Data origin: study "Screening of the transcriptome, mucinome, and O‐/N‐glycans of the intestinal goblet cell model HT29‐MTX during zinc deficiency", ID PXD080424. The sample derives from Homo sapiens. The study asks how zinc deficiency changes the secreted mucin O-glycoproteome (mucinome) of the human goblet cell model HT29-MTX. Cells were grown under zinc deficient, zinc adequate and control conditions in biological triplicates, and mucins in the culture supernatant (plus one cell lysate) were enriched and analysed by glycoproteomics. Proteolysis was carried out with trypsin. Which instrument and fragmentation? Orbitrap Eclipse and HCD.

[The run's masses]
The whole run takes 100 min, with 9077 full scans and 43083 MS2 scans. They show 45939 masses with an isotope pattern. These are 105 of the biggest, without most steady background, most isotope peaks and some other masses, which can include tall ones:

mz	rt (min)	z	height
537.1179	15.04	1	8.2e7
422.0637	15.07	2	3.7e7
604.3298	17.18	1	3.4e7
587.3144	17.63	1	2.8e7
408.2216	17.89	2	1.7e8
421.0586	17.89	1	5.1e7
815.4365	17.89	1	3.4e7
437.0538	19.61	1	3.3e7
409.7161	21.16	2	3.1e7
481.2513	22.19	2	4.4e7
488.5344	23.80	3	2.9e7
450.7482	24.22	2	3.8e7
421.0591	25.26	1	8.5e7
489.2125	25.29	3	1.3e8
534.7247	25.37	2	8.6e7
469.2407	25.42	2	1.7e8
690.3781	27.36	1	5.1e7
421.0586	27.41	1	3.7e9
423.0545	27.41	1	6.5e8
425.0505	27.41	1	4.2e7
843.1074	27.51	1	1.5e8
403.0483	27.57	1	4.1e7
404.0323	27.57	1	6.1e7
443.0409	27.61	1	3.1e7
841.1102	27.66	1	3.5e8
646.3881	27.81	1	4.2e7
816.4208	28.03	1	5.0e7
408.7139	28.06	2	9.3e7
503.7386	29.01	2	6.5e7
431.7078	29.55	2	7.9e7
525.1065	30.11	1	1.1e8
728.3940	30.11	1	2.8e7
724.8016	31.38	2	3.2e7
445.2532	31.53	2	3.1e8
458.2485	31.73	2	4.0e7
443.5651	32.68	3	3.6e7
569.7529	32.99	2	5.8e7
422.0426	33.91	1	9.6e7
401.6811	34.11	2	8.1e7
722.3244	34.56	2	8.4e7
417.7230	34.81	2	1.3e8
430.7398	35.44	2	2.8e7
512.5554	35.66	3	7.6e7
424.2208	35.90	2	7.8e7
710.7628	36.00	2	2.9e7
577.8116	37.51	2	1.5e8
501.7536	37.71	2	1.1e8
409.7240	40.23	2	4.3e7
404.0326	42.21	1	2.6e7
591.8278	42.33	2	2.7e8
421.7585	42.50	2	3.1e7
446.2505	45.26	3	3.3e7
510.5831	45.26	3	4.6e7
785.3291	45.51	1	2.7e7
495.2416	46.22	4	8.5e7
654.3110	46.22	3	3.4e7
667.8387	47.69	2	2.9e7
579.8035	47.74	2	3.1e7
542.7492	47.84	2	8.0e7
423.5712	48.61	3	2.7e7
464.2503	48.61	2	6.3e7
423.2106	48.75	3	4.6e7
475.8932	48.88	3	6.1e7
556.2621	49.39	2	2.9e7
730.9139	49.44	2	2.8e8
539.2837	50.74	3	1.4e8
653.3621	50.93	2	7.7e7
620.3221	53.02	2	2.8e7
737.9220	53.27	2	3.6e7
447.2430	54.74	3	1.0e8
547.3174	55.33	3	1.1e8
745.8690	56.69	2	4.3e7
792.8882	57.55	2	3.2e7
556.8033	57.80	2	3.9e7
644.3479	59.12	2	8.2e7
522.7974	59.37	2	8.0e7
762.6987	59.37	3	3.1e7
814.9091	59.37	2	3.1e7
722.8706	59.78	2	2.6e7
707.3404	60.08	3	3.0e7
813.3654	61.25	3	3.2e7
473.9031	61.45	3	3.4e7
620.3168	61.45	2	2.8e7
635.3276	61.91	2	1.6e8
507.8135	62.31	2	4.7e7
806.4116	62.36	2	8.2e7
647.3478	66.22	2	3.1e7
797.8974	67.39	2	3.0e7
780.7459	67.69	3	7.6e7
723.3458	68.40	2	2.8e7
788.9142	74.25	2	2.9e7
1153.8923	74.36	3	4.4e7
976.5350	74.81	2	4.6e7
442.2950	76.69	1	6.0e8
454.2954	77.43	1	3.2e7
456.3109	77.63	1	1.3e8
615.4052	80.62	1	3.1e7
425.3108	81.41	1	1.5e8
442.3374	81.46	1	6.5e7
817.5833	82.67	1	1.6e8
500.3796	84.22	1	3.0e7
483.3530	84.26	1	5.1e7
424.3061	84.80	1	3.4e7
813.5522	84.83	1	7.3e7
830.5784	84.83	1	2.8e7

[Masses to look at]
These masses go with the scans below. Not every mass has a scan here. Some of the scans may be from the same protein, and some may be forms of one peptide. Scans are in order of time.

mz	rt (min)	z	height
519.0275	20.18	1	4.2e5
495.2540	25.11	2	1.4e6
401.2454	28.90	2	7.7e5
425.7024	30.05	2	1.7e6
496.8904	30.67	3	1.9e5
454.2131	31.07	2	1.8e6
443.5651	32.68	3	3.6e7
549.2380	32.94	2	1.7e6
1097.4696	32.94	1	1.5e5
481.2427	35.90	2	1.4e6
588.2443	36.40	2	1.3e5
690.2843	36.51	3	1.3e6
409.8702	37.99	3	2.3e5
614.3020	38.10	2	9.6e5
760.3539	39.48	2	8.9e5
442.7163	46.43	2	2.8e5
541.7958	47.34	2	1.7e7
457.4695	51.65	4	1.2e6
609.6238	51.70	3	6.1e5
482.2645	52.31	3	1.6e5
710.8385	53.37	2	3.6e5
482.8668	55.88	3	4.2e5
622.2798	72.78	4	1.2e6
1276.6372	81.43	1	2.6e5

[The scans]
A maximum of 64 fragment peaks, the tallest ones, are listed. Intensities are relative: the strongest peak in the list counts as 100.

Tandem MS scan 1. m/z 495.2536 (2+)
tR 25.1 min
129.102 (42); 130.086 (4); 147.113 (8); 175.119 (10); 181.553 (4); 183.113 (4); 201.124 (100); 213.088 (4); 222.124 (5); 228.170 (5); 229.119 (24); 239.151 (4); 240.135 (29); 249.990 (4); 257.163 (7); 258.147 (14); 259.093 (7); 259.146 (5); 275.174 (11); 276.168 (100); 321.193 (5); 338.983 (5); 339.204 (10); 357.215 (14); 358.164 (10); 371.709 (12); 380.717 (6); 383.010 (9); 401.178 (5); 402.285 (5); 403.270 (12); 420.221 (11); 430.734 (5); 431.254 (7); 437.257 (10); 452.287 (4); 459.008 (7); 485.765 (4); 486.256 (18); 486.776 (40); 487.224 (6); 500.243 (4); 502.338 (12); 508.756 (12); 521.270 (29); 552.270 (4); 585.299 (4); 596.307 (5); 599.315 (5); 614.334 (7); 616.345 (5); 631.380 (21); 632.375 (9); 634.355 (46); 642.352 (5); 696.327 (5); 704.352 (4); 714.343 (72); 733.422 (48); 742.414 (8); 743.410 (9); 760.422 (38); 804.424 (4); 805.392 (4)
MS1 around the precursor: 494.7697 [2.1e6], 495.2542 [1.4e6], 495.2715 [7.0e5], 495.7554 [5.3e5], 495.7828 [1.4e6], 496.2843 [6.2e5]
Suggested sequence: unassigned
Seems to contain ions of: DLEEVKQK [z=2] - y1 147.113, b2 229.119, y2 275.174, b3 358.164, y3 403.270, y4 502.338, y5 631.380, y6 760.422

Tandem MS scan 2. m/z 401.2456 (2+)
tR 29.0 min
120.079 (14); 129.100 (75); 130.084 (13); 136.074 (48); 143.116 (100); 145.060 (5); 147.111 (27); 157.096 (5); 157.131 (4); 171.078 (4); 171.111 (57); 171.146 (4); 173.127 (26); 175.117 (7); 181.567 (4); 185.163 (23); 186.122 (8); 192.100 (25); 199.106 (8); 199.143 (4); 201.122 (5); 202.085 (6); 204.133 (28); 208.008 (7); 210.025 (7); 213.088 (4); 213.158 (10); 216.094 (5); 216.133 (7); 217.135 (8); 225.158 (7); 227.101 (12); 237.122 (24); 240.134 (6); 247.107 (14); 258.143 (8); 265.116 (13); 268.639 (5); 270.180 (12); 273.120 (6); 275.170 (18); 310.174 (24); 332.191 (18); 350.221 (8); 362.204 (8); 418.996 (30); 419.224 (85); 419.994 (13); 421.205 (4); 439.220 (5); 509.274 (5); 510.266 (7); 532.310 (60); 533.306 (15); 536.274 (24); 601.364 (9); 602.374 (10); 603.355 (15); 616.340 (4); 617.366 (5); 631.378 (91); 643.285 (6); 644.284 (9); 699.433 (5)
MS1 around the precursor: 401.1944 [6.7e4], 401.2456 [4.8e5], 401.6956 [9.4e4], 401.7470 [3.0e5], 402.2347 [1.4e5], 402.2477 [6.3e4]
Suggested sequence: AVVISGAGK, very strong, 99%
From: Delta(3,5)-Delta(2,4)-dienoyl-CoA isomerase, mitochondrial (ECH1, Q13011)
Explained peaks:
120.079 (14) (none); 129.100 (75) (y1-18); 130.084 (13) (y1-17); 136.074 (48) (none); 143.116 (100) (a2); 145.060 (5) (int SG); 147.111 (27) (y1); 157.096 (5) (none); 157.131 (4) (none); 171.078 (4) (none); 171.111 (57) (b2); 171.146 (4) (none); 173.127 (26) (int IS-28); 175.117 (7) (none); 181.567 (4) (none); 185.163 (23) (int VI-28); 186.122 (8) (y2-18); 192.100 (25) (none); 199.106 (8) (none); 199.143 (4) (int VV); 201.122 (5) (int IS); 202.085 (6) (none); 204.133 (28) (y2); 208.008 (7) (none); 210.025 (7) (none); 213.088 (4) (none); 213.158 (10) (int VI); 216.094 (5) (none); 216.133 (7) (none); 217.135 (8) (none); 225.158 (7) (none); 227.101 (12) (none); 237.122 (24) (none); 240.134 (6) (none); 247.107 (14) (none); 258.143 (8) (y3-17); 265.116 (13) (none); 268.639 (5) (none); 270.180 (12) (b3); 273.120 (6) (int SGAG); 275.170 (18) (y3); 310.174 (24) (none); 332.191 (18) (y4); 350.221 (8) (none); 362.204 (8) (none); 418.996 (30) (none); 419.224 (85) (y5); 419.994 (13) (none); 421.205 (4) (none); 439.220 (5) (none); 509.274 (5) (none); 510.266 (7) (none); 532.310 (60) (y6); 533.306 (15) (none); 536.274 (24) (none); 601.364 (9) (none); 602.374 (10) (none); 603.355 (15) (none); 616.340 (4) (none); 617.366 (5) (none); 631.378 (91) (y7); 643.285 (6) (none); 644.284 (9) (none); 699.433 (5) (none)

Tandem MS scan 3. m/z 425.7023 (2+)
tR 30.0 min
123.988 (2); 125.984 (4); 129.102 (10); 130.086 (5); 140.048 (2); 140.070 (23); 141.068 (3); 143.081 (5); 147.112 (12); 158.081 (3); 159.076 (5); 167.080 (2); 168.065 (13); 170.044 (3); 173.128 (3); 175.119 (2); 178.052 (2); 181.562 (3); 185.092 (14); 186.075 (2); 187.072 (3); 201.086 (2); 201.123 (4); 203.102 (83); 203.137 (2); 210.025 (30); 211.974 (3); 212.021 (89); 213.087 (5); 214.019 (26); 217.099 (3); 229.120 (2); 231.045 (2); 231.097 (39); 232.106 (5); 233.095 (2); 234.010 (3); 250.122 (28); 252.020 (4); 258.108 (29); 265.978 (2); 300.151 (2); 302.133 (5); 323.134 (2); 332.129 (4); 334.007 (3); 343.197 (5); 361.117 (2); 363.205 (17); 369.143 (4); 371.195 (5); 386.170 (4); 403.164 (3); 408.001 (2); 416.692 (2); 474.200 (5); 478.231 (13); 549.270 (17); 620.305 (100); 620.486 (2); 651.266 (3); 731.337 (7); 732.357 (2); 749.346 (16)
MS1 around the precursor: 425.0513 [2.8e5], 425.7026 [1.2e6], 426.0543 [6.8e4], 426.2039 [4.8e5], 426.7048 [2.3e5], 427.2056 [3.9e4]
Suggested sequence: unknown

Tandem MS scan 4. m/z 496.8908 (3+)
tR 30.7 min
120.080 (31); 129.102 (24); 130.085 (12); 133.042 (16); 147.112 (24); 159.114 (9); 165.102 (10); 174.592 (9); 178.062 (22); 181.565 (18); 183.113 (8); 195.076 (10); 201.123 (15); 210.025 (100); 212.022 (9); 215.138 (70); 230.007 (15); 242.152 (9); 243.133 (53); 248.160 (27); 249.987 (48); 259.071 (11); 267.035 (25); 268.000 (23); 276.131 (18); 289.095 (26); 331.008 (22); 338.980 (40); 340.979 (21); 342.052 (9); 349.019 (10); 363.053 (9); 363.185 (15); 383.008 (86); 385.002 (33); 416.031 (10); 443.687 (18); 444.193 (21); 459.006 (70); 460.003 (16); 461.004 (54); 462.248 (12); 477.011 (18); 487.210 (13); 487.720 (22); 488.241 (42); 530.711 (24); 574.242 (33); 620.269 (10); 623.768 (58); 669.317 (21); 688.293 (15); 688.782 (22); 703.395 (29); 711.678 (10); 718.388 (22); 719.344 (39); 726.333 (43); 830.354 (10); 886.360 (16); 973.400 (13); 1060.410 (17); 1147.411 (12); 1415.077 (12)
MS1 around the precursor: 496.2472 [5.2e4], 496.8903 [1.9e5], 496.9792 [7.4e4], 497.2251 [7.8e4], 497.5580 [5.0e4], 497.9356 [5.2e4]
Suggested sequence: LEVSSSC[Carbamidomethyl]GPQC[Carbamidomethyl]HK, very strong, 99%
From: Serine protease 23 (PRSS23, O95084)
Explained peaks:
120.080 (31) (none); 129.102 (24) (y1-18); 130.085 (12) (y1-17); 133.042 (16) (immonium C(cam)); 147.112 (24) (y1); 159.114 (9) (none); 165.102 (10) (none); 174.592 (9) (none); 178.062 (22) (none); 181.565 (18) (none); 183.113 (8) (none); 195.076 (10) (none); 201.123 (15) (none); 210.025 (100) (none); 212.022 (9) (none); 215.138 (70) (a2); 230.007 (15) (none); 242.152 (9) (none); 243.133 (53) (b2); 248.160 (27) (none); 249.987 (48) (none); 259.071 (11) (none); 267.035 (25) (none); 268.000 (23) (none); 276.131 (18) (none); 289.095 (26) (none); 331.008 (22) (none); 338.980 (40) (none); 340.979 (21) (none); 342.052 (9) (none); 349.019 (10) (none); 363.053 (9) (none); 363.185 (15) (none); 383.008 (86) (none); 385.002 (33) (none); 416.031 (10) (none); 443.687 (18) (y7^2); 444.193 (21) (none); 459.006 (70) (none); 460.003 (16) (none); 461.004 (54) (none); 462.248 (12) (none); 477.011 (18) (none); 487.210 (13) (y8^2); 487.720 (22) (none); 488.241 (42) (none); 530.711 (24) (y9^2); 574.242 (33) (y10^2); 620.269 (10) (none); 623.768 (58) (y11^2); 669.317 (21) (y5); 688.293 (15) (y12^2); 688.782 (22) (none); 703.395 (29) (none); 711.678 (10) (none); 718.388 (22) (none); 719.344 (39) (none); 726.333 (43) (y6); 830.354 (10) (none); 886.360 (16) (y7); 973.400 (13) (y8); 1060.410 (17) (y9); 1147.411 (12) (none); 1415.077 (12) (none)

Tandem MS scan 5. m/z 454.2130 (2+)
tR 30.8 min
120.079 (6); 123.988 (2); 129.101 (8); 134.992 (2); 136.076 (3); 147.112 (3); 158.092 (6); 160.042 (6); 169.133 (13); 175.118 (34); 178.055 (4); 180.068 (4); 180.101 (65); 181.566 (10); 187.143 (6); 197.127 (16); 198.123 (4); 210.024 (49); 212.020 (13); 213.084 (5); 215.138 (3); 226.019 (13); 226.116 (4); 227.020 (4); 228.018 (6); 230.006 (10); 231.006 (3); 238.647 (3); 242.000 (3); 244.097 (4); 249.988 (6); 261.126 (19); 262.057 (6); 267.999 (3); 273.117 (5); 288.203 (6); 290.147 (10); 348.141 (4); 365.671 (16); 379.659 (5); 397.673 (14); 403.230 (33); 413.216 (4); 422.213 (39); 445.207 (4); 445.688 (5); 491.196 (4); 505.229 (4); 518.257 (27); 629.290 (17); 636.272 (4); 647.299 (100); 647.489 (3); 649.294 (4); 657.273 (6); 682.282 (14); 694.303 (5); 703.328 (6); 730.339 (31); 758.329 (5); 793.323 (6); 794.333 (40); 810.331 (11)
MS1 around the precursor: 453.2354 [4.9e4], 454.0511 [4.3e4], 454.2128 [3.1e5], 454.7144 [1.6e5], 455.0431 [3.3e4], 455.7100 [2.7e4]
Suggested sequence: LM[Oxidation]EDLDR, very strong, 99%
From: Protein S100-A6 (S100A6, P06703)
Explained peaks:
120.079 (6) (none); 123.988 (2) (none); 129.101 (8) (none); 134.992 (2) (none); 136.076 (3) (none); 147.112 (3) (none); 158.092 (6) (y1-17); 160.042 (6) (none); 169.133 (13) (none); 175.118 (34) (y1); 178.055 (4) (none); 180.068 (4) (none); 180.101 (65) (none); 181.566 (10) (none); 187.143 (6) (none); 197.127 (16) (b2-64); 198.123 (4) (none); 210.024 (49) (none); 212.020 (13) (none); 213.084 (5) (none); 215.138 (3) (none); 226.019 (13) (none); 226.116 (4) (none); 227.020 (4) (none); 228.018 (6) (none); 230.006 (10) (none); 231.006 (3) (none); 238.647 (3) (none); 242.000 (3) (none); 244.097 (4) (none); 249.988 (6) (none); 261.126 (19) (b2); 262.057 (6) (none); 267.999 (3) (none); 273.117 (5) (y2-17); 288.203 (6) (none); 290.147 (10) (y2); 348.141 (4) (none); 365.671 (16) (y6-64^2); 379.659 (5) (none); 397.673 (14) (y6^2); 403.230 (33) (y3); 413.216 (4) (none); 422.213 (39) (precursor-64^2); 445.207 (4) (precursor-18^2); 445.688 (5) (none); 491.196 (4) (none); 505.229 (4) (none); 518.257 (27) (y4); 629.290 (17) (y5-18); 636.272 (4) (none); 647.299 (100) (y5); 647.489 (3) (none); 649.294 (4) (none); 657.273 (6) (none); 682.282 (14) (none); 694.303 (5) (none); 703.328 (6) (none); 730.339 (31) (y6-64); 758.329 (5) (none); 793.323 (6) (none); 794.333 (40) (y6); 810.331 (11) (none)

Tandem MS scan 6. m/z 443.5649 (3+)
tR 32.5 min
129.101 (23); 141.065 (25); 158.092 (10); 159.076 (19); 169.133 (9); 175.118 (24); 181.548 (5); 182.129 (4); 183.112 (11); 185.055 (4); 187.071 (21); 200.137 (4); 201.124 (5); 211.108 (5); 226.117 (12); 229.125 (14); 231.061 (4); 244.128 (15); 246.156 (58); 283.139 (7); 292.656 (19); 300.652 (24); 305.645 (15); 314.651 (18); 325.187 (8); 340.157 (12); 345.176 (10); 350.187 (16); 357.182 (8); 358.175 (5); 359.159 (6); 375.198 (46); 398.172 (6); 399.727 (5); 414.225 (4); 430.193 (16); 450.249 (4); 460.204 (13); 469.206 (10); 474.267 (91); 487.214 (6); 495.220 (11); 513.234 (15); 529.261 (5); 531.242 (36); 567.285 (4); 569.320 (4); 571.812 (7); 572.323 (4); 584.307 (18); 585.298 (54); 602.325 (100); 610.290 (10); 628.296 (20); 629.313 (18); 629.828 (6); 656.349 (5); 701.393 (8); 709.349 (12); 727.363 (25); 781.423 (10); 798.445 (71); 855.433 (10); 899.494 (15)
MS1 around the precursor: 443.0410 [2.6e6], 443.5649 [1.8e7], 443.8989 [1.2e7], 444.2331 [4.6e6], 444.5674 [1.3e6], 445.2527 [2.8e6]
Suggested sequence: TVDTKQ[Ammonia-loss]AQDLAR, very weak, 35%
From: GTPase KRas (KRAS, P01116), if the peptide is right
Explained peaks:
129.101 (23) (none); 141.065 (25) (none); 158.092 (10) (y1-17); 159.076 (19) (none); 169.133 (9) (none); 175.118 (24) (y1); 181.548 (5) (none); 182.129 (4) (none); 183.112 (11) (b2-18); 185.055 (4) (none); 187.071 (21) (none); 200.137 (4) (none); 201.124 (5) (b2); 211.108 (5) (none); 226.117 (12) (none); 229.125 (14) (none); 231.061 (4) (none); 244.128 (15) (none); 246.156 (58) (y2); 283.139 (7) (none); 292.656 (19) (none); 300.652 (24) (none); 305.645 (15) (none); 314.651 (18) (none); 325.187 (8) (none); 340.157 (12) (none); 345.176 (10) (int DTK); 350.187 (16) (none); 357.182 (8) (none); 358.175 (5) (none); 359.159 (6) (none); 375.198 (46) (none); 398.172 (6) (none); 399.727 (5) (none); 414.225 (4) (none); 430.193 (16) (none); 450.249 (4) (none); 460.204 (13) (none); 469.206 (10) (none); 474.267 (91) (y4); 487.214 (6) (none); 495.220 (11) (none); 513.234 (15) (none); 529.261 (5) (none); 531.242 (36) (none); 567.285 (4) (none); 569.320 (4) (none); 571.812 (7) (none); 572.323 (4) (none); 584.307 (18) (none); 585.298 (54) (y5-17); 602.325 (100) (y5); 610.290 (10) (none); 628.296 (20) (none); 629.313 (18) (none); 629.828 (6) (none); 656.349 (5) (none); 701.393 (8) (none); 709.349 (12) (b7-18); 727.363 (25) (b7); 781.423 (10) (none); 798.445 (71) (none); 855.433 (10) (none); 899.494 (15) (none)

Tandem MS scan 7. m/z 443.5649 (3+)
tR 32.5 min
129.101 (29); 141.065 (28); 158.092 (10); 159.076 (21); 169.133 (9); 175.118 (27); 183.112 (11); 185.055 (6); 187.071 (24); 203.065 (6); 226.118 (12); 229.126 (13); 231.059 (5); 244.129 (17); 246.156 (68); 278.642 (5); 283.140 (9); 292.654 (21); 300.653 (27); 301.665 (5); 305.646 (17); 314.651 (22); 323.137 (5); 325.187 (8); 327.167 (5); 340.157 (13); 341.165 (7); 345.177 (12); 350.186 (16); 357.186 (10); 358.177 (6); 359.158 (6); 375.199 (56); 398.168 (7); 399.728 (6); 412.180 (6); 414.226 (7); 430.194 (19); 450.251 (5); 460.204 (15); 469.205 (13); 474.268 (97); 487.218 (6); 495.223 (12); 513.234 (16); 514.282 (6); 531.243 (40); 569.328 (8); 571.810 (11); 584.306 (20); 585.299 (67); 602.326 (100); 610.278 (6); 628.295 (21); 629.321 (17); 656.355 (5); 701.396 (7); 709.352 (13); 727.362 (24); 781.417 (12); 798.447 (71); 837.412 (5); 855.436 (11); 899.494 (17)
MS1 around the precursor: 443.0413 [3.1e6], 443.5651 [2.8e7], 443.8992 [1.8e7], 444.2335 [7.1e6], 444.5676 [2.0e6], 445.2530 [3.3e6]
Suggested sequence: TVDTKQ[Ammonia-loss]AQDLAR, very weak, 35%
From: GTPase KRas (KRAS, P01116), if the peptide is right
Explained peaks:
129.101 (29) (none); 141.065 (28) (none); 158.092 (10) (y1-17); 159.076 (21) (none); 169.133 (9) (none); 175.118 (27) (y1); 183.112 (11) (b2-18); 185.055 (6) (none); 187.071 (24) (none); 203.065 (6) (none); 226.118 (12) (none); 229.126 (13) (none); 231.059 (5) (none); 244.129 (17) (none); 246.156 (68) (y2); 278.642 (5) (none); 283.140 (9) (none); 292.654 (21) (none); 300.653 (27) (none); 301.665 (5) (y5^2); 305.646 (17) (none); 314.651 (22) (none); 323.137 (5) (none); 325.187 (8) (none); 327.167 (5) (int DTK-18); 340.157 (13) (none); 341.165 (7) (none); 345.177 (12) (int DTK); 350.186 (16) (none); 357.186 (10) (none); 358.177 (6) (none); 359.158 (6) (none); 375.199 (56) (none); 398.168 (7) (none); 399.728 (6) (none); 412.180 (6) (none); 414.226 (7) (none); 430.194 (19) (none); 450.251 (5) (none); 460.204 (15) (none); 469.205 (13) (none); 474.268 (97) (y4); 487.218 (6) (none); 495.223 (12) (none); 513.234 (16) (none); 514.282 (6) (none); 531.243 (40) (none); 569.328 (8) (none); 571.810 (11) (none); 584.306 (20) (none); 585.299 (67) (y5-17); 602.326 (100) (y5); 610.278 (6) (none); 628.295 (21) (none); 629.321 (17) (none); 656.355 (5) (none); 701.396 (7) (none); 709.352 (13) (b7-18); 727.362 (24) (b7); 781.417 (12) (none); 798.447 (71) (none); 837.412 (5) (b8-18); 855.436 (11) (none); 899.494 (17) (none)

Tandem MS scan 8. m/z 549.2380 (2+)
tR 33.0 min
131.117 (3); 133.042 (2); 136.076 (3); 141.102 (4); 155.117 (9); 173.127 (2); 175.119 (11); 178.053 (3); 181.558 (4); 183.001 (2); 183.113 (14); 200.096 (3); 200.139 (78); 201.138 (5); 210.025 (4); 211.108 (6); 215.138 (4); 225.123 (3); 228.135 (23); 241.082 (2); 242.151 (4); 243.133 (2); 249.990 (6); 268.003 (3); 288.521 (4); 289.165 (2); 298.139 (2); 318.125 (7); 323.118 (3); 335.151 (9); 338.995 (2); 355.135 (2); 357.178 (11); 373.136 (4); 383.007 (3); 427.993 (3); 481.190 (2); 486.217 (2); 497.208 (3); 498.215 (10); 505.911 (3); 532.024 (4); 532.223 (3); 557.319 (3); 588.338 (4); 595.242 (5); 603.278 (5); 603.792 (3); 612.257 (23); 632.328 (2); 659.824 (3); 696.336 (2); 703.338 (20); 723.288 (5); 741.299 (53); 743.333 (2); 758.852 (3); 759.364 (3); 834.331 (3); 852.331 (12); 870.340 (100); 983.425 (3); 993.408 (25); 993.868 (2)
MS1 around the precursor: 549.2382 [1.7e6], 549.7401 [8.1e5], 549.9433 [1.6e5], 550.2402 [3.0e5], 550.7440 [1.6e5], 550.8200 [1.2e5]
Suggested sequence: DLQENYC[Carbamidomethyl]R, very strong, 99%
From: Hepatocyte growth factor (HGF, P14210)
Explained peaks:
131.117 (3) (none); 133.042 (2) (immonium C(cam)); 136.076 (3) (immonium Y); 141.102 (4) (none); 155.117 (9) (none); 173.127 (2) (none); 175.119 (11) (y1); 178.053 (3) (none); 181.558 (4) (none); 183.001 (2) (none); 183.113 (14) (none); 200.096 (3) (none); 200.139 (78) (none); 201.138 (5) (none); 210.025 (4) (none); 211.108 (6) (b2-18); 215.138 (4) (none); 225.123 (3) (none); 228.135 (23) (none); 241.082 (2) (none); 242.151 (4) (none); 243.133 (2) (none); 249.990 (6) (none); 268.003 (3) (none); 288.521 (4) (none); 289.165 (2) (none); 298.139 (2) (none); 318.125 (7) (y2-17); 323.118 (3) (none); 335.151 (9) (y2); 338.995 (2) (none); 355.135 (2) (none); 357.178 (11) (b3); 373.136 (4) (none); 383.007 (3) (none); 427.993 (3) (none); 481.190 (2) (y3-17); 486.217 (2) (b4); 497.208 (3) (none); 498.215 (10) (y3); 505.911 (3) (none); 532.024 (4) (none); 532.223 (3) (none); 557.319 (3) (none); 588.338 (4) (none); 595.242 (5) (none); 603.278 (5) (none); 603.792 (3) (none); 612.257 (23) (y4); 632.328 (2) (none); 659.824 (3) (none); 696.336 (2) (none); 703.338 (20) (none); 723.288 (5) (y5-18); 741.299 (53) (y5); 743.333 (2) (none); 758.852 (3) (none); 759.364 (3) (none); 834.331 (3) (none); 852.331 (12) (y6-17); 870.340 (100) (none); 983.425 (3) (none); 993.408 (25) (none); 993.868 (2) (none)

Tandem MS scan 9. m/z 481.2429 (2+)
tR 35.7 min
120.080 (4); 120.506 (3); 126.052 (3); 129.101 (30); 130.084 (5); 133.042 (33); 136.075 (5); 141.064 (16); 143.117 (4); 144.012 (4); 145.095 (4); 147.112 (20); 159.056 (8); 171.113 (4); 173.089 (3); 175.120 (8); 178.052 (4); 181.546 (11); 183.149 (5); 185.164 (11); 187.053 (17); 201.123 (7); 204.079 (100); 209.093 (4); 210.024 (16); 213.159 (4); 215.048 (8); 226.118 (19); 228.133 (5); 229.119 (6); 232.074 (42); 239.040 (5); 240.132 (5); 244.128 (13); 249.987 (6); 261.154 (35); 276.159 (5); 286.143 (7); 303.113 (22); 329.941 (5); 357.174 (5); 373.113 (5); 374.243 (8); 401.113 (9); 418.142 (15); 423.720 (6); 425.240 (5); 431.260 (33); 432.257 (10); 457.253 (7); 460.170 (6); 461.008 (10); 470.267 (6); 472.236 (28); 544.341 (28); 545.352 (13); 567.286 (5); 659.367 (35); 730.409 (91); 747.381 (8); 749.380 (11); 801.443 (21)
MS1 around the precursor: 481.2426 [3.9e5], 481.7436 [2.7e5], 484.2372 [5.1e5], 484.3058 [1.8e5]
Suggested sequence: C[Carbamidomethyl]AADLGLNK, very strong, 99%
From: Adenosine 5'-monophosphoramidase HINT1 (HINT1, P49773)
Explained peaks:
120.080 (4) (none); 120.506 (3) (none); 126.052 (3) (none); 129.101 (30) (y1-18); 130.084 (5) (y1-17); 133.042 (33) (a1); 136.075 (5) (none); 141.064 (16) (none); 143.117 (4) (int LG-28); 144.012 (4) (none); 145.095 (4) (none); 147.112 (20) (y1); 159.056 (8) (none); 171.113 (4) (int LG); 173.089 (3) (none); 175.120 (8) (none); 178.052 (4) (none); 181.546 (11) (none); 183.149 (5) (none); 185.164 (11) (none); 187.053 (17) (none); 201.123 (7) (int DL-28); 204.079 (100) (a2); 209.093 (4) (none); 210.024 (16) (none); 213.159 (4) (none); 215.048 (8) (none); 226.118 (19) (none); 228.133 (5) (int LN); 229.119 (6) (int DL); 232.074 (42) (b2); 239.040 (5) (none); 240.132 (5) (none); 244.128 (13) (y2-17); 249.987 (6) (none); 261.154 (35) (y2); 276.159 (5) (none); 286.143 (7) (none); 303.113 (22) (b3); 329.941 (5) (none); 357.174 (5) (int ADLG); 373.113 (5) (none); 374.243 (8) (y3); 401.113 (9) (none); 418.142 (15) (b4); 423.720 (6) (none); 425.240 (5) (none); 431.260 (33) (y4); 432.257 (10) (none); 457.253 (7) (none); 460.170 (6) (none); 461.008 (10) (none); 470.267 (6) (none); 472.236 (28) (precursor-18^2); 544.341 (28) (y5); 545.352 (13) (none); 567.286 (5) (none); 659.367 (35) (y6); 730.409 (91) (y7); 747.381 (8) (none); 749.380 (11) (none); 801.443 (21) (y8)

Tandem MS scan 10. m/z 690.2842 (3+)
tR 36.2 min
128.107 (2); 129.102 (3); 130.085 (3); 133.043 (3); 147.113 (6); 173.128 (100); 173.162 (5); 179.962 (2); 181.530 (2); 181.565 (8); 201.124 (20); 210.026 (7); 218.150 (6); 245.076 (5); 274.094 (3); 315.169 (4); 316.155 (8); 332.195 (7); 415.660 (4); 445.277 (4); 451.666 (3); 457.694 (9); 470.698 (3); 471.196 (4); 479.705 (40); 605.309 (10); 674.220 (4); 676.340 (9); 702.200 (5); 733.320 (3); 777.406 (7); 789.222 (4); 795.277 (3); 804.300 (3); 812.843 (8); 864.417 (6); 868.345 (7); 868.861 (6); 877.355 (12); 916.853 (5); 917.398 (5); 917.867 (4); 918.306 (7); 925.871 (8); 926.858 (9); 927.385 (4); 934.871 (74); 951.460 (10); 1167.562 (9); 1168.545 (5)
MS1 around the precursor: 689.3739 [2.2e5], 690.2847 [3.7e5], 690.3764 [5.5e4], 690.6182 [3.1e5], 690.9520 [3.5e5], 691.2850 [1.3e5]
Suggested sequence: SLDEC[Carbamidomethyl]C[Carbamidomethyl]HSESSTAC[Carbamidomethyl]LNAK, very strong, 99%
From: Vitamin D-binding protein (GC, Q3MHN5, Bos taurus), a common contaminant
Explained peaks:
128.107 (2) (none); 129.102 (3) (y1-18); 130.085 (3) (y1-17); 133.043 (3) (immonium C(cam)); 147.113 (6) (y1); 173.128 (100) (a2); 173.162 (5) (none); 179.962 (2) (none); 181.530 (2) (none); 181.565 (8) (none); 201.124 (20) (b2); 210.026 (7) (none); 218.150 (6) (y2); 245.076 (5) (int DE); 274.094 (3) (none); 315.169 (4) (y3-17); 316.155 (8) (b3); 332.195 (7) (y3); 415.660 (4) (none); 445.277 (4) (y4); 451.666 (3) (b7^2); 457.694 (9) (none); 470.698 (3) (none); 471.196 (4) (none); 479.705 (40) (none); 605.309 (10) (y5); 674.220 (4) (none); 676.340 (9) (y6); 702.200 (5) (none); 733.320 (3) (none); 777.406 (7) (y7); 789.222 (4) (none); 795.277 (3) (none); 804.300 (3) (y14-17^2); 812.843 (8) (y14^2); 864.417 (6) (y8); 868.345 (7) (y15-18^2); 868.861 (6) (none); 877.355 (12) (y15^2); 916.853 (5) (none); 917.398 (5) (none); 917.867 (4) (none); 918.306 (7) (none); 925.871 (8) (y16-18^2); 926.858 (9) (none); 927.385 (4) (none); 934.871 (74) (y16^2); 951.460 (10) (y9); 1167.562 (9) (none); 1168.545 (5) (none)

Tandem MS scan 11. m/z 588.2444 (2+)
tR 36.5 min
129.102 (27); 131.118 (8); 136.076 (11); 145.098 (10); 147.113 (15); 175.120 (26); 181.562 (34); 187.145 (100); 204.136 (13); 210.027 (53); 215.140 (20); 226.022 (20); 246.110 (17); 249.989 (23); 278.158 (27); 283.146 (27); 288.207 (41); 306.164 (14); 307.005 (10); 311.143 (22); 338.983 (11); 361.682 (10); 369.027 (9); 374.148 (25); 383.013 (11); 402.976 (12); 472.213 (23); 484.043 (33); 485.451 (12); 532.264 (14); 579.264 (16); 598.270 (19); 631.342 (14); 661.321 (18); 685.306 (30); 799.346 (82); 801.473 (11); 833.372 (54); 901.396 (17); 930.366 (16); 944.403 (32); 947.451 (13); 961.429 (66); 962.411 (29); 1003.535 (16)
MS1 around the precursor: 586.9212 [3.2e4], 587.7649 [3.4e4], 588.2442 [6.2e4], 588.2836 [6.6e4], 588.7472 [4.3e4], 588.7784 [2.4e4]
Suggested sequence: SGTMNSYEMR, very strong, 99%
From: Calpain-2 catalytic subunit (CAPN2, P17655)
Explained peaks:
129.102 (27) (none); 131.118 (8) (none); 136.076 (11) (immonium Y); 145.098 (10) (none); 147.113 (15) (none); 175.120 (26) (y1); 181.562 (34) (none); 187.145 (100) (none); 204.136 (13) (none); 210.027 (53) (none); 215.140 (20) (none); 226.022 (20) (none); 246.110 (17) (b3); 249.989 (23) (none); 278.158 (27) (none); 283.146 (27) (none); 288.207 (41) (none); 306.164 (14) (y2); 307.005 (10) (none); 311.143 (22) (none); 338.983 (11) (none); 361.682 (10) (none); 369.027 (9) (none); 374.148 (25) (none); 383.013 (11) (none); 402.976 (12) (none); 472.213 (23) (none); 484.043 (33) (none); 485.451 (12) (none); 532.264 (14) (none); 579.264 (16) (none); 598.270 (19) (y4); 631.342 (14) (none); 661.321 (18) (none); 685.306 (30) (y5); 799.346 (82) (y6); 801.473 (11) (none); 833.372 (54) (none); 901.396 (17) (none); 930.366 (16) (y7); 944.403 (32) (none); 947.451 (13) (none); 961.429 (66) (none); 962.411 (29) (none); 1003.535 (16) (none)

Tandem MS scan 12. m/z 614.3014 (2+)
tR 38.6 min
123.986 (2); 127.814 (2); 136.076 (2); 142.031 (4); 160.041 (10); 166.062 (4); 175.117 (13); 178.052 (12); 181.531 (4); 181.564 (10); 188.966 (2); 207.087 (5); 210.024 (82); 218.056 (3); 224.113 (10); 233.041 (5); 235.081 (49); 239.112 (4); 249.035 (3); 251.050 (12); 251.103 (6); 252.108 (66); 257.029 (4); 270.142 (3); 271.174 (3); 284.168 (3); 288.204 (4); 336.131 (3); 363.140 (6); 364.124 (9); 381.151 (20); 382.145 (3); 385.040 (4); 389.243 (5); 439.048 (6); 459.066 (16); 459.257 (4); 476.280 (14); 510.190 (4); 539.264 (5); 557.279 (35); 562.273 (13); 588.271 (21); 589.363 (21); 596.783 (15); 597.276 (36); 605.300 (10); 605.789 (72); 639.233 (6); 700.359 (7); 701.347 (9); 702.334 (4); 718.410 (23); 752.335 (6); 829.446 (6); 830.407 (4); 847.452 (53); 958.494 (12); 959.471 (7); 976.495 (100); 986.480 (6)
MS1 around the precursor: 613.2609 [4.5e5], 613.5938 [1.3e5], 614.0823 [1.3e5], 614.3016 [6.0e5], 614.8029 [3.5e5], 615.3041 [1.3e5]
Suggested sequence: NHEEEISTLR, very strong, 99%
From: Keratin, type I cytoskeletal 19 (KRT19, P08727) (or a close relative)
Explained peaks:
123.986 (2) (none); 127.814 (2) (none); 136.076 (2) (none); 142.031 (4) (none); 160.041 (10) (none); 166.062 (4) (none); 175.117 (13) (y1); 178.052 (12) (none); 181.531 (4) (none); 181.564 (10) (none); 188.966 (2) (none); 207.087 (5) (none); 210.024 (82) (none); 218.056 (3) (none); 224.113 (10) (a2); 233.041 (5) (none); 235.081 (49) (b2-17); 239.112 (4) (none); 249.035 (3) (none); 251.050 (12) (none); 251.103 (6) (none); 252.108 (66) (b2); 257.029 (4) (none); 270.142 (3) (none); 271.174 (3) (y2-17); 284.168 (3) (none); 288.204 (4) (y2); 336.131 (3) (none); 363.140 (6) (b3-18); 364.124 (9) (b3-17); 381.151 (20) (b3); 382.145 (3) (none); 385.040 (4) (none); 389.243 (5) (y3); 439.048 (6) (none); 459.066 (16) (none); 459.257 (4) (y4-17); 476.280 (14) (y4); 510.190 (4) (b4); 539.264 (5) (none); 557.279 (35) (y9^2); 562.273 (13) (none); 588.271 (21) (none); 589.363 (21) (y5); 596.783 (15) (none); 597.276 (36) (none); 605.300 (10) (precursor-18^2); 605.789 (72) (precursor-17^2); 639.233 (6) (b5); 700.359 (7) (none); 701.347 (9) (none); 702.334 (4) (none); 718.410 (23) (y6); 752.335 (6) (b6); 829.446 (6) (y7-18); 830.407 (4) (none); 847.452 (53) (y7); 958.494 (12) (y8-18); 959.471 (7) (y8-17); 976.495 (100) (y8); 986.480 (6) (none)

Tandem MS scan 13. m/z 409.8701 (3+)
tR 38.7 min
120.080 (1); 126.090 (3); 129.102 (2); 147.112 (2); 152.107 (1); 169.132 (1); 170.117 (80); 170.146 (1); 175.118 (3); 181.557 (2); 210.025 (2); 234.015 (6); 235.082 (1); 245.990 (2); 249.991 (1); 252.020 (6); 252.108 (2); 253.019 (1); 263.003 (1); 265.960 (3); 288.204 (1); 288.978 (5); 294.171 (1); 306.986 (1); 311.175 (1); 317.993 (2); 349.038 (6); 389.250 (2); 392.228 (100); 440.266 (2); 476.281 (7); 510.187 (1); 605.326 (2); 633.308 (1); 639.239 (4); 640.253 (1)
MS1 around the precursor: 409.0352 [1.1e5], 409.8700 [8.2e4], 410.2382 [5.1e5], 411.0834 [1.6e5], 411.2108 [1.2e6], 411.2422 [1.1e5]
Same neutral mass as scan 12, at another charge and at about the same time. Recurring here: that scan's b2, b4, b5, y1, y2, y3 and y4.
Suggested sequence: NHEEEISTLR, strong, 90%
From: Keratin, type I cytoskeletal 19 (KRT19, P08727) (or a close relative)
Explained peaks:
120.080 (1) (none); 126.090 (3) (none); 129.102 (2) (none); 147.112 (2) (none); 152.107 (1) (none); 169.132 (1) (none); 170.117 (80) (none); 170.146 (1) (none); 175.118 (3) (y1); 181.557 (2) (none); 210.025 (2) (none); 234.015 (6) (none); 235.082 (1) (b2-17); 245.990 (2) (none); 249.991 (1) (none); 252.020 (6) (none); 252.108 (2) (b2); 253.019 (1) (none); 263.003 (1) (none); 265.960 (3) (none); 288.204 (1) (y2); 288.978 (5) (none); 294.171 (1) (none); 306.986 (1) (none); 311.175 (1) (none); 317.993 (2) (none); 349.038 (6) (none); 389.250 (2) (y3); 392.228 (100) (none); 440.266 (2) (none); 476.281 (7) (y4); 510.187 (1) (b4); 605.326 (2) (none); 633.308 (1) (none); 639.239 (4) (b5); 640.253 (1) (none)

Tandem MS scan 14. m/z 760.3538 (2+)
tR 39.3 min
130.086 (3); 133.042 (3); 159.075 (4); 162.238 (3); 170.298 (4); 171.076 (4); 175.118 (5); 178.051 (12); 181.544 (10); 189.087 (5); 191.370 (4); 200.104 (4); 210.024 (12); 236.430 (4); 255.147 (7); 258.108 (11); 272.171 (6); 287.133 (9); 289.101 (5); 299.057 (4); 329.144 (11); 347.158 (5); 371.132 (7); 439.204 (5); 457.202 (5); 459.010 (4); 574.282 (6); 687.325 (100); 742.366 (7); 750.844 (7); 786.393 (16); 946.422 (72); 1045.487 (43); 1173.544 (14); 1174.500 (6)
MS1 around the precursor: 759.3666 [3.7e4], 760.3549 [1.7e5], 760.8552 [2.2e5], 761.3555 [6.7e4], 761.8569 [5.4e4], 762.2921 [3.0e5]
Suggested sequence: SDSGKVSTENGDAPR, strong, 90%
From: Brefeldin A-inhibited guanine nucleotide-exchange protein 2 (ARFGEF2, Q9Y6D5)
Explained peaks:
130.086 (3) (none); 133.042 (3) (none); 159.075 (4) (none); 162.238 (3) (none); 170.298 (4) (none); 171.076 (4) (none); 175.118 (5) (y1); 178.051 (12) (none); 181.544 (10) (none); 189.087 (5) (none); 191.370 (4) (none); 200.104 (4) (none); 210.024 (12) (none); 236.430 (4) (none); 255.147 (7) (y2-17); 258.108 (11) (none); 272.171 (6) (y2); 287.133 (9) (none); 289.101 (5) (none); 299.057 (4) (none); 329.144 (11) (none); 347.158 (5) (none); 371.132 (7) (none); 439.204 (5) (none); 457.202 (5) (b5-18); 459.010 (4) (none); 574.282 (6) (b6); 687.325 (100) (none); 742.366 (7) (none); 750.844 (7) (none); 786.393 (16) (none); 946.422 (72) (y9); 1045.487 (43) (y10); 1173.544 (14) (none); 1174.500 (6) (none)

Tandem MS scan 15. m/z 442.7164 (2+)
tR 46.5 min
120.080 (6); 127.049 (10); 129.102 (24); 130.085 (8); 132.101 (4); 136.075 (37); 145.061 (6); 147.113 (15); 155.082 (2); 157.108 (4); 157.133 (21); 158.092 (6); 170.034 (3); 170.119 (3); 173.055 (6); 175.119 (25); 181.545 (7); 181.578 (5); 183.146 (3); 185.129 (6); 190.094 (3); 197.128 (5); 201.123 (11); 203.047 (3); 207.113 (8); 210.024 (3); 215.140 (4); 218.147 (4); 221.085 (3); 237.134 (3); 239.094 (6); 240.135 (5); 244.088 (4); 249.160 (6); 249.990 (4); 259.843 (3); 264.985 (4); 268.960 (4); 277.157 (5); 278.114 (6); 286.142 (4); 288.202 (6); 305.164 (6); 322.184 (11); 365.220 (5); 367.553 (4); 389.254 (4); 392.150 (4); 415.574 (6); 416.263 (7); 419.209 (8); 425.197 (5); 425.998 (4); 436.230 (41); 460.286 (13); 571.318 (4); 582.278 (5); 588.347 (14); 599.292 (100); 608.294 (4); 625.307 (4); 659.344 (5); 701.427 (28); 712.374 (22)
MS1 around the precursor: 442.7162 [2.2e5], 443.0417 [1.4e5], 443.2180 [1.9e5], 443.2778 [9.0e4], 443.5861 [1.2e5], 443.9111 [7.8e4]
Suggested sequence: GDIYNFR, very strong, 98%
From: Adhesion G-protein coupled receptor G6 (ADGRG6, Q86SQ4)
Explained peaks:
120.080 (6) (immonium F); 127.049 (10) (none); 129.102 (24) (none); 130.085 (8) (none); 132.101 (4) (none); 136.075 (37) (immonium Y); 145.061 (6) (a2); 147.113 (15) (none); 155.082 (2) (none); 157.108 (4) (y1-18); 157.133 (21) (none); 158.092 (6) (y1-17); 170.034 (3) (none); 170.119 (3) (none); 173.055 (6) (b2); 175.119 (25) (y1); 181.545 (7) (none); 181.578 (5) (none); 183.146 (3) (none); 185.129 (6) (none); 190.094 (3) (none); 197.128 (5) (none); 201.123 (11) (none); 203.047 (3) (none); 207.113 (8) (none); 210.024 (3) (none); 215.140 (4) (none); 218.147 (4) (none); 221.085 (3) (none); 237.134 (3) (none); 239.094 (6) (none); 240.135 (5) (none); 244.088 (4) (none); 249.160 (6) (none); 249.990 (4) (none); 259.843 (3) (none); 264.985 (4) (none); 268.960 (4) (none); 277.157 (5) (none); 278.114 (6) (int YN); 286.142 (4) (b3); 288.202 (6) (none); 305.164 (6) (y2-17); 322.184 (11) (y2); 365.220 (5) (none); 367.553 (4) (none); 389.254 (4) (none); 392.150 (4) (none); 415.574 (6) (none); 416.263 (7) (none); 419.209 (8) (y3-17); 425.197 (5) (none); 425.998 (4) (none); 436.230 (41) (y3); 460.286 (13) (none); 571.318 (4) (none); 582.278 (5) (y4-17); 588.347 (14) (none); 599.292 (100) (y4); 608.294 (4) (none); 625.307 (4) (none); 659.344 (5) (none); 701.427 (28) (none); 712.374 (22) (y5)

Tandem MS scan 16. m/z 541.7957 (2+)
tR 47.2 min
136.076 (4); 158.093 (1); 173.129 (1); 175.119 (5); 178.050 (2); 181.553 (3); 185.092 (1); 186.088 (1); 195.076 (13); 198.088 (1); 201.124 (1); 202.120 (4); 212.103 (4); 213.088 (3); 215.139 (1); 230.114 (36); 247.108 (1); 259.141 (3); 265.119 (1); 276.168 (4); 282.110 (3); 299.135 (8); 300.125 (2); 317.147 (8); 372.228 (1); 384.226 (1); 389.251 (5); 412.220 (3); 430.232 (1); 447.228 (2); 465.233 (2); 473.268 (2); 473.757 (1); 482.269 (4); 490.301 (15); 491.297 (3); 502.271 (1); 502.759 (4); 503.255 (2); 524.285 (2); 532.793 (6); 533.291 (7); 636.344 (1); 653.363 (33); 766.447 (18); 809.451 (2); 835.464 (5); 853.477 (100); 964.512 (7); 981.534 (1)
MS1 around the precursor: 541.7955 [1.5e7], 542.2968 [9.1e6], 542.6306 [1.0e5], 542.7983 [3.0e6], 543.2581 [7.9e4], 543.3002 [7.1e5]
Suggested sequence: TGASRVHAAGR, weak, 60% or TGASVRHAAGR, very weak, 10%
From: Uncharacterized protein C6orf141 (C6orf141, Q5SZD1), if the peptide is right
Explained peaks, assuming the first:
136.076 (4) (none); 158.093 (1) (y1-17); 173.129 (1) (none); 175.119 (5) (y1); 178.050 (2) (none); 181.553 (3) (none); 185.092 (1) (none); 186.088 (1) (none); 195.076 (13) (none); 198.088 (1) (none); 201.124 (1) (none); 202.120 (4) (a3); 212.103 (4) (b3-18); 213.088 (3) (none); 215.139 (1) (none); 230.114 (36) (b3); 247.108 (1) (none); 259.141 (3) (none); 265.119 (1) (none); 276.168 (4) (none); 282.110 (3) (none); 299.135 (8) (b4-18); 300.125 (2) (none); 317.147 (8) (b4); 372.228 (1) (none); 384.226 (1) (none); 389.251 (5) (none); 412.220 (3) (none); 430.232 (1) (none); 447.228 (2) (none); 465.233 (2) (none); 473.268 (2) (none); 473.757 (1) (none); 482.269 (4) (y10-18^2); 490.301 (15) (none); 491.297 (3) (none); 502.271 (1) (none); 502.759 (4) (none); 503.255 (2) (none); 524.285 (2) (none); 532.793 (6) (precursor-18^2); 533.291 (7) (precursor-18^2 M+1); 636.344 (1) (none); 653.363 (33) (none); 766.447 (18) (y7); 809.451 (2) (none); 835.464 (5) (y8-18); 853.477 (100) (y8); 964.512 (7) (y10-17); 981.534 (1) (y10)

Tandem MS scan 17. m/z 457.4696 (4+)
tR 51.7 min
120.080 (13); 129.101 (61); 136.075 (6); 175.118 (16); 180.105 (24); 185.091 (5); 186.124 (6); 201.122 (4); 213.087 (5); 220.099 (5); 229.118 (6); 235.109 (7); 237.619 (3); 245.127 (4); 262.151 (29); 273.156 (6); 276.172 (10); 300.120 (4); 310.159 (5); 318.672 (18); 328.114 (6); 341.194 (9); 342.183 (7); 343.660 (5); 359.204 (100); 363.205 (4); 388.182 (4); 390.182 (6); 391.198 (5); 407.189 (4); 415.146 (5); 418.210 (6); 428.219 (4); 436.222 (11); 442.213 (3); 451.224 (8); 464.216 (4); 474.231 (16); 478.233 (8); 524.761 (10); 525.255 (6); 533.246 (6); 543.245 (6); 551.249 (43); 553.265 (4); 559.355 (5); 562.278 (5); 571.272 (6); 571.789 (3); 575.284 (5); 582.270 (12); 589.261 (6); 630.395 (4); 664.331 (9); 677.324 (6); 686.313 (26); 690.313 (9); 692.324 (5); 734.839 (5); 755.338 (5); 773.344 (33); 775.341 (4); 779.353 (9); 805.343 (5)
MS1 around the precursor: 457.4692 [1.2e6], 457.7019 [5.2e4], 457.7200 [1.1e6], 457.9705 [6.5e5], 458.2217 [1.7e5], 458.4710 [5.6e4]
Suggested sequence: SGKYDLDFKSPDDPSR, very strong, 99%
From: Alpha-enolase (ENO1, P06733)
Explained peaks:
120.080 (13) (immonium F); 129.101 (61) (none); 136.075 (6) (immonium Y); 175.118 (16) (y1); 180.105 (24) (y3^2); 185.091 (5) (int SP); 186.124 (6) (int GK); 201.122 (4) (int DL-28); 213.087 (5) (int PD); 220.099 (5) (none); 229.118 (6) (int DL); 235.109 (7) (none); 237.619 (3) (y4^2); 245.127 (4) (y2-17); 262.151 (29) (y2); 273.156 (6) (b3); 276.172 (10) (int FK); 300.120 (4) (int SPD); 310.159 (5) (none); 318.672 (18) (none); 328.114 (6) (int PDD); 341.194 (9) (y3-18); 342.183 (7) (y3-17); 343.660 (5) (y6^2); 359.204 (100) (y3); 363.205 (4) (int FKS); 388.182 (4) (none); 390.182 (6) (b7^2); 391.198 (5) (int DFK); 407.189 (4) (none); 415.146 (5) (int SPDD); 418.210 (6) (b4-18); 428.219 (4) (none); 436.222 (11) (b4); 442.213 (3) (y8-18^2); 451.224 (8) (y8^2); 464.216 (4) (int GKYD); 474.231 (16) (y4); 478.233 (8) (int DFKS); 524.761 (10) (y9^2); 525.255 (6) (none); 533.246 (6) (none); 543.245 (6) (none); 551.249 (43) (b5); 553.265 (4) (none); 559.355 (5) (none); 562.278 (5) (b10-18^2); 571.272 (6) (b10^2); 571.789 (3) (none); 575.284 (5) (none); 582.270 (12) (y10^2); 589.261 (6) (y5); 630.395 (4) (none); 664.331 (9) (b6); 677.324 (6) (b12^2); 686.313 (26) (y6); 690.313 (9) (none); 692.324 (5) (none); 734.839 (5) (b13^2); 755.338 (5) (y7-18); 773.344 (33) (y7); 775.341 (4) (none); 779.353 (9) (b7); 805.343 (5) (none)

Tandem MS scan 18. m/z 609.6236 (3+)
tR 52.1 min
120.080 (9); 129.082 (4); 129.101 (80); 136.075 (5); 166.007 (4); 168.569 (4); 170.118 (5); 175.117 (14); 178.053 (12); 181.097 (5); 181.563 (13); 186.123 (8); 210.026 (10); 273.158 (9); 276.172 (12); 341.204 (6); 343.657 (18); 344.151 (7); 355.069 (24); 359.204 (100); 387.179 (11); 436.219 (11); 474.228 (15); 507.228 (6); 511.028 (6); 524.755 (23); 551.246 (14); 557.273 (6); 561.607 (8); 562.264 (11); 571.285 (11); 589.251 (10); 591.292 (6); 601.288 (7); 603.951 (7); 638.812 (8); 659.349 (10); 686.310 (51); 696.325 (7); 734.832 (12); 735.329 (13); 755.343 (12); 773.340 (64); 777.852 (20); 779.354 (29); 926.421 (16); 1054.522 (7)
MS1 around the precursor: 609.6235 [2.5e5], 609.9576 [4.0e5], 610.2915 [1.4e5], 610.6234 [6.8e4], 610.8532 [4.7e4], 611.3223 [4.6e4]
Same neutral mass as scan 17, at another charge and at about the same time. Recurring here: that scan's y1, y3, y4, y5, y6, y6^2, y7 and y9^2.
Suggested sequence: SGKYDLDFKSPDDPSR, very strong, 99%
From: Alpha-enolase (ENO1, P06733)
Explained peaks:
120.080 (9) (immonium F); 129.082 (4) (none); 129.101 (80) (none); 136.075 (5) (immonium Y); 166.007 (4) (none); 168.569 (4) (none); 170.118 (5) (none); 175.117 (14) (y1); 178.053 (12) (none); 181.097 (5) (none); 181.563 (13) (none); 186.123 (8) (int GK); 210.026 (10) (none); 273.158 (9) (b3); 276.172 (12) (int FK); 341.204 (6) (none); 343.657 (18) (y6^2); 344.151 (7) (none); 355.069 (24) (none); 359.204 (100) (y3); 387.179 (11) (y7^2); 436.219 (11) (b4); 474.228 (15) (y4); 507.228 (6) (none); 511.028 (6) (none); 524.755 (23) (y9^2); 551.246 (14) (b5); 557.273 (6) (none); 561.607 (8) (y14^3); 562.264 (11) (b10-18^2); 571.285 (11) (b10^2); 589.251 (10) (y5); 591.292 (6) (none); 601.288 (7) (none); 603.951 (7) (precursor-17^3); 638.812 (8) (y11^2); 659.349 (10) (none); 686.310 (51) (y6); 696.325 (7) (y12^2); 734.832 (12) (b13^2); 735.329 (13) (b13^2 M+1); 755.343 (12) (y7-18); 773.340 (64) (y7); 777.852 (20) (y13^2); 779.354 (29) (b7); 926.421 (16) (b8); 1054.522 (7) (b9)

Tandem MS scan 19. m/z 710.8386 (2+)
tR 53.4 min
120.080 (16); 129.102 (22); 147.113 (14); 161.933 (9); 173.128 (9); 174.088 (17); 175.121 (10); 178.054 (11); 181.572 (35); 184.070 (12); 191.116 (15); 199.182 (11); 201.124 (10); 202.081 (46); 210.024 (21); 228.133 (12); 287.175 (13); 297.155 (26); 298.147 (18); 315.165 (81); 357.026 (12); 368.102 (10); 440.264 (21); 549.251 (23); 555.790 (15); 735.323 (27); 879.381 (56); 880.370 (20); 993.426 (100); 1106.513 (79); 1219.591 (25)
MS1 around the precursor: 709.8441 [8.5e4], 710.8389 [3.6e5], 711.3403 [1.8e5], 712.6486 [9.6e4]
Suggested sequence: NSLLNGSWGSEEK, very strong, 99%
From: Galectin-4 (LGALS4, P56470)
Explained peaks:
120.080 (16) (none); 129.102 (22) (y1-18); 147.113 (14) (y1); 161.933 (9) (none); 173.128 (9) (int SL-28); 174.088 (17) (a2); 175.121 (10) (none); 178.054 (11) (none); 181.572 (35) (none); 184.070 (12) (b2-18); 191.116 (15) (none); 199.182 (11) (none); 201.124 (10) (int SL); 202.081 (46) (b2); 210.024 (21) (none); 228.133 (12) (int LN); 287.175 (13) (none); 297.155 (26) (b3-18); 298.147 (18) (none); 315.165 (81) (b3); 357.026 (12) (none); 368.102 (10) (none); 440.264 (21) (none); 549.251 (23) (y5); 555.790 (15) (none); 735.323 (27) (y6); 879.381 (56) (y8); 880.370 (20) (none); 993.426 (100) (y9); 1106.513 (79) (y10); 1219.591 (25) (y11)

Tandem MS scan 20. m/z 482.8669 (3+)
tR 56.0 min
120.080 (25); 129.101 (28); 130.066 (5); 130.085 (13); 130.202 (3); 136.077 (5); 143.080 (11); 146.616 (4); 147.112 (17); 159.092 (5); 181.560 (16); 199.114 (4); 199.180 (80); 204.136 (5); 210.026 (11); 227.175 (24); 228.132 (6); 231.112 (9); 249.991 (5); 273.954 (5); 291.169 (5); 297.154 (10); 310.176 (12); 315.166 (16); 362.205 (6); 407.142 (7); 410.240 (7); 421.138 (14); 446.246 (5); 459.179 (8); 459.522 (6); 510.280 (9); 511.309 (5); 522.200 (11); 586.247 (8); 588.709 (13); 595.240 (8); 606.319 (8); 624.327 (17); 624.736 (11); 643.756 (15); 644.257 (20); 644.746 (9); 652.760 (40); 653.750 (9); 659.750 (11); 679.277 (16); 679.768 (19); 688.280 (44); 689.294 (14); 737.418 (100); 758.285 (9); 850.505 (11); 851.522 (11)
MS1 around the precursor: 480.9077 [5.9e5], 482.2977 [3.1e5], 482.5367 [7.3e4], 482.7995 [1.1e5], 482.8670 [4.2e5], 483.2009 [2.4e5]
Suggested sequence: AADETWEPFASGK plus a calcium ion in place of two protons (+37.947 Da), site not determined, strong, 90%
From: Transthyretin (TTR, O46375, Bos taurus), a common contaminant
Explained peaks:
120.080 (25) (immonium F); 129.101 (28) (y1-18); 130.066 (5) (none); 130.085 (13) (y1-17); 130.202 (3) (none); 136.077 (5) (none); 143.080 (11) (b2); 146.616 (4) (none); 147.112 (17) (y1); 159.092 (5) (immonium W); 181.560 (16) (none); 199.114 (4) (none); 199.180 (80) (none); 204.136 (5) (y2); 210.026 (11) (none); 227.175 (24) (none); 228.132 (6) (none); 231.112 (9) (none); 249.991 (5) (none); 273.954 (5) (none); 291.169 (5) (y3); 297.154 (10) (none); 310.176 (12) (none); 315.166 (16) (none); 362.205 (6) (y4); 407.142 (7) (none); 410.240 (7) (none); 421.138 (14) (none); 446.246 (5) (none); 459.179 (8) (none); 459.522 (6) (none); 510.280 (9) (none); 511.309 (5) (none); 522.200 (11) (none); 586.247 (8) (y10-18^2); 588.709 (13) (none); 595.240 (8) (y10^2); 606.319 (8) (y6); 624.327 (17) (none); 624.736 (11) (none); 643.756 (15) (y11-18^2); 644.257 (20) (y11-17^2); 644.746 (9) (none); 652.760 (40) (y11^2); 653.750 (9) (none); 659.750 (11) (none); 679.277 (16) (y12-18^2); 679.768 (19) (y12-17^2); 688.280 (44) (y12^2); 689.294 (14) (none); 737.418 (100) (none); 758.285 (9) (none); 850.505 (11) (none); 851.522 (11) (none)

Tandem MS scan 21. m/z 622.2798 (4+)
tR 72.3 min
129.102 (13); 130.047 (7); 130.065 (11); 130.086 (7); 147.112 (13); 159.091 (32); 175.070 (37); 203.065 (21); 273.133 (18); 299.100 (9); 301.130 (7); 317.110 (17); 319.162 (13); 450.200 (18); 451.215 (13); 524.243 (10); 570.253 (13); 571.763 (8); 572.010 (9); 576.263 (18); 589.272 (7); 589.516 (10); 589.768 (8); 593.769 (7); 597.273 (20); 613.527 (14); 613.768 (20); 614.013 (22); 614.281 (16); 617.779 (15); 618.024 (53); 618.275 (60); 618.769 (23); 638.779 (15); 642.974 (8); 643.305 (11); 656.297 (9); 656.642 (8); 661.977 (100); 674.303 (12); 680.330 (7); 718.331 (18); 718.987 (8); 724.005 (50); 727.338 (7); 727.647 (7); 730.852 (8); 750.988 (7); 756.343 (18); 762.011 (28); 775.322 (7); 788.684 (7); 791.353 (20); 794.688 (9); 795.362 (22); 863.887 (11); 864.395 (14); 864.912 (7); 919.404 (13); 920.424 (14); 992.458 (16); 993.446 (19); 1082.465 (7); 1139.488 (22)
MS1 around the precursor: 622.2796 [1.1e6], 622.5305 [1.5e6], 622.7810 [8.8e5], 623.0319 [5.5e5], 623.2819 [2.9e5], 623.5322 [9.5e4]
Suggested sequence: DSFRVFC[Carbamidomethyl]NFTAGGETC[Carbamidomethyl]LYPDK isolated at M+2, moderate, 75%
From: Collagen alpha-3(V) chain (COL5A3, P25940), if the peptide is right
Explained peaks:
129.102 (13) (y1-18); 130.047 (7) (none); 130.065 (11) (none); 130.086 (7) (y1-17); 147.112 (13) (y1); 159.091 (32) (none); 175.070 (37) (a2); 203.065 (21) (b2); 273.133 (18) (none); 299.100 (9) (none); 301.130 (7) (none); 317.110 (17) (none); 319.162 (13) (none); 450.200 (18) (none); 451.215 (13) (none); 524.243 (10) (none); 570.253 (13) (y10^2); 571.763 (8) (none); 572.010 (9) (none); 576.263 (18) (none); 589.272 (7) (none); 589.516 (10) (none); 589.768 (8) (none); 593.769 (7) (none); 597.273 (20) (none); 613.527 (14) (none); 613.768 (20) (none); 614.013 (22) (none); 614.281 (16) (none); 617.779 (15) (none); 618.024 (53) (none); 618.275 (60) (none); 618.769 (23) (none); 638.779 (15) (none); 642.974 (8) (none); 643.305 (11) (none); 656.297 (9) (y12^2); 656.642 (8) (none); 661.977 (100) (none); 674.303 (12) (none); 680.330 (7) (none); 718.331 (18) (none); 718.987 (8) (none); 724.005 (50) (none); 727.338 (7) (none); 727.647 (7) (none); 730.852 (8) (none); 750.988 (7) (none); 756.343 (18) (none); 762.011 (28) (none); 775.322 (7) (none); 788.684 (7) (none); 791.353 (20) (none); 794.688 (9) (none); 795.362 (22) (y6); 863.887 (11) (none); 864.395 (14) (none); 864.912 (7) (none); 919.404 (13) (none); 920.424 (14) (none); 992.458 (16) (none); 993.446 (19) (none); 1082.465 (7) (y9); 1139.488 (22) (y10)

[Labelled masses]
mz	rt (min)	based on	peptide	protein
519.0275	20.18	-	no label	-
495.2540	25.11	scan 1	no label	-
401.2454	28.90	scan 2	AVVISGAGK	ECH1
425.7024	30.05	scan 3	no label	-
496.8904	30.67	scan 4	LEVSSSC[Carbamidomethyl]GPQC[Carbamidomethyl]HK	PRSS23
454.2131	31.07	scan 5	LM[Oxidation]EDLDR	S100A6
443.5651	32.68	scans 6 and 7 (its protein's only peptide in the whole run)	TVDTKQ[Ammonia-loss]AQDLAR (only a guess)	KRAS, if the peptide is right (rests on one peptide)
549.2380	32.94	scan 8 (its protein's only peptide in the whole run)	DLQENYC[Carbamidomethyl]R	HGF (rests on one peptide)
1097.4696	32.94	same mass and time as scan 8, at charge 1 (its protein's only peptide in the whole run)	DLQENYC[Carbamidomethyl]R	HGF (rests on one peptide)
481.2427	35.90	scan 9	C[Carbamidomethyl]AADLGLNK	HINT1
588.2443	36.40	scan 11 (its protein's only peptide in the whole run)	SGTMNSYEMR	CAPN2 (rests on one peptide)
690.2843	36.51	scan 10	SLDEC[Carbamidomethyl]C[Carbamidomethyl]HSESSTAC[Carbamidomethyl]LNAK	GC of Bos taurus, a contaminant
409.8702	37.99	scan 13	NHEEEISTLR	KRT19 (or a close relative)
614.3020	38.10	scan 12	NHEEEISTLR	KRT19 (or a close relative)
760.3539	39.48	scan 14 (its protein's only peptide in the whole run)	SDSGKVSTENGDAPR	ARFGEF2 (rests on one peptide)
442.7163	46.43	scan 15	GDIYNFR	ADGRG6
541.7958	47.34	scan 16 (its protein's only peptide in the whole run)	TGASRVHAAGR (uncertain)	C6orf141, if the peptide is right (rests on one peptide)
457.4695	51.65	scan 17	SGKYDLDFKSPDDPSR	ENO1
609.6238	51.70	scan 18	SGKYDLDFKSPDDPSR	ENO1
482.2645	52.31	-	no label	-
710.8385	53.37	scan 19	NSLLNGSWGSEEK	LGALS4
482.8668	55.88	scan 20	AADETWEPFASGK + a calcium ion in place of two protons (+37.947 Da) (site open)	TTR of Bos taurus, a contaminant
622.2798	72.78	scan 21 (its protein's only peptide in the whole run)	DSFRVFC[Carbamidomethyl]NFTAGGETC[Carbamidomethyl]LYPDK isolated at M+2 (uncertain)	COL5A3, if the peptide is right (rests on one peptide)
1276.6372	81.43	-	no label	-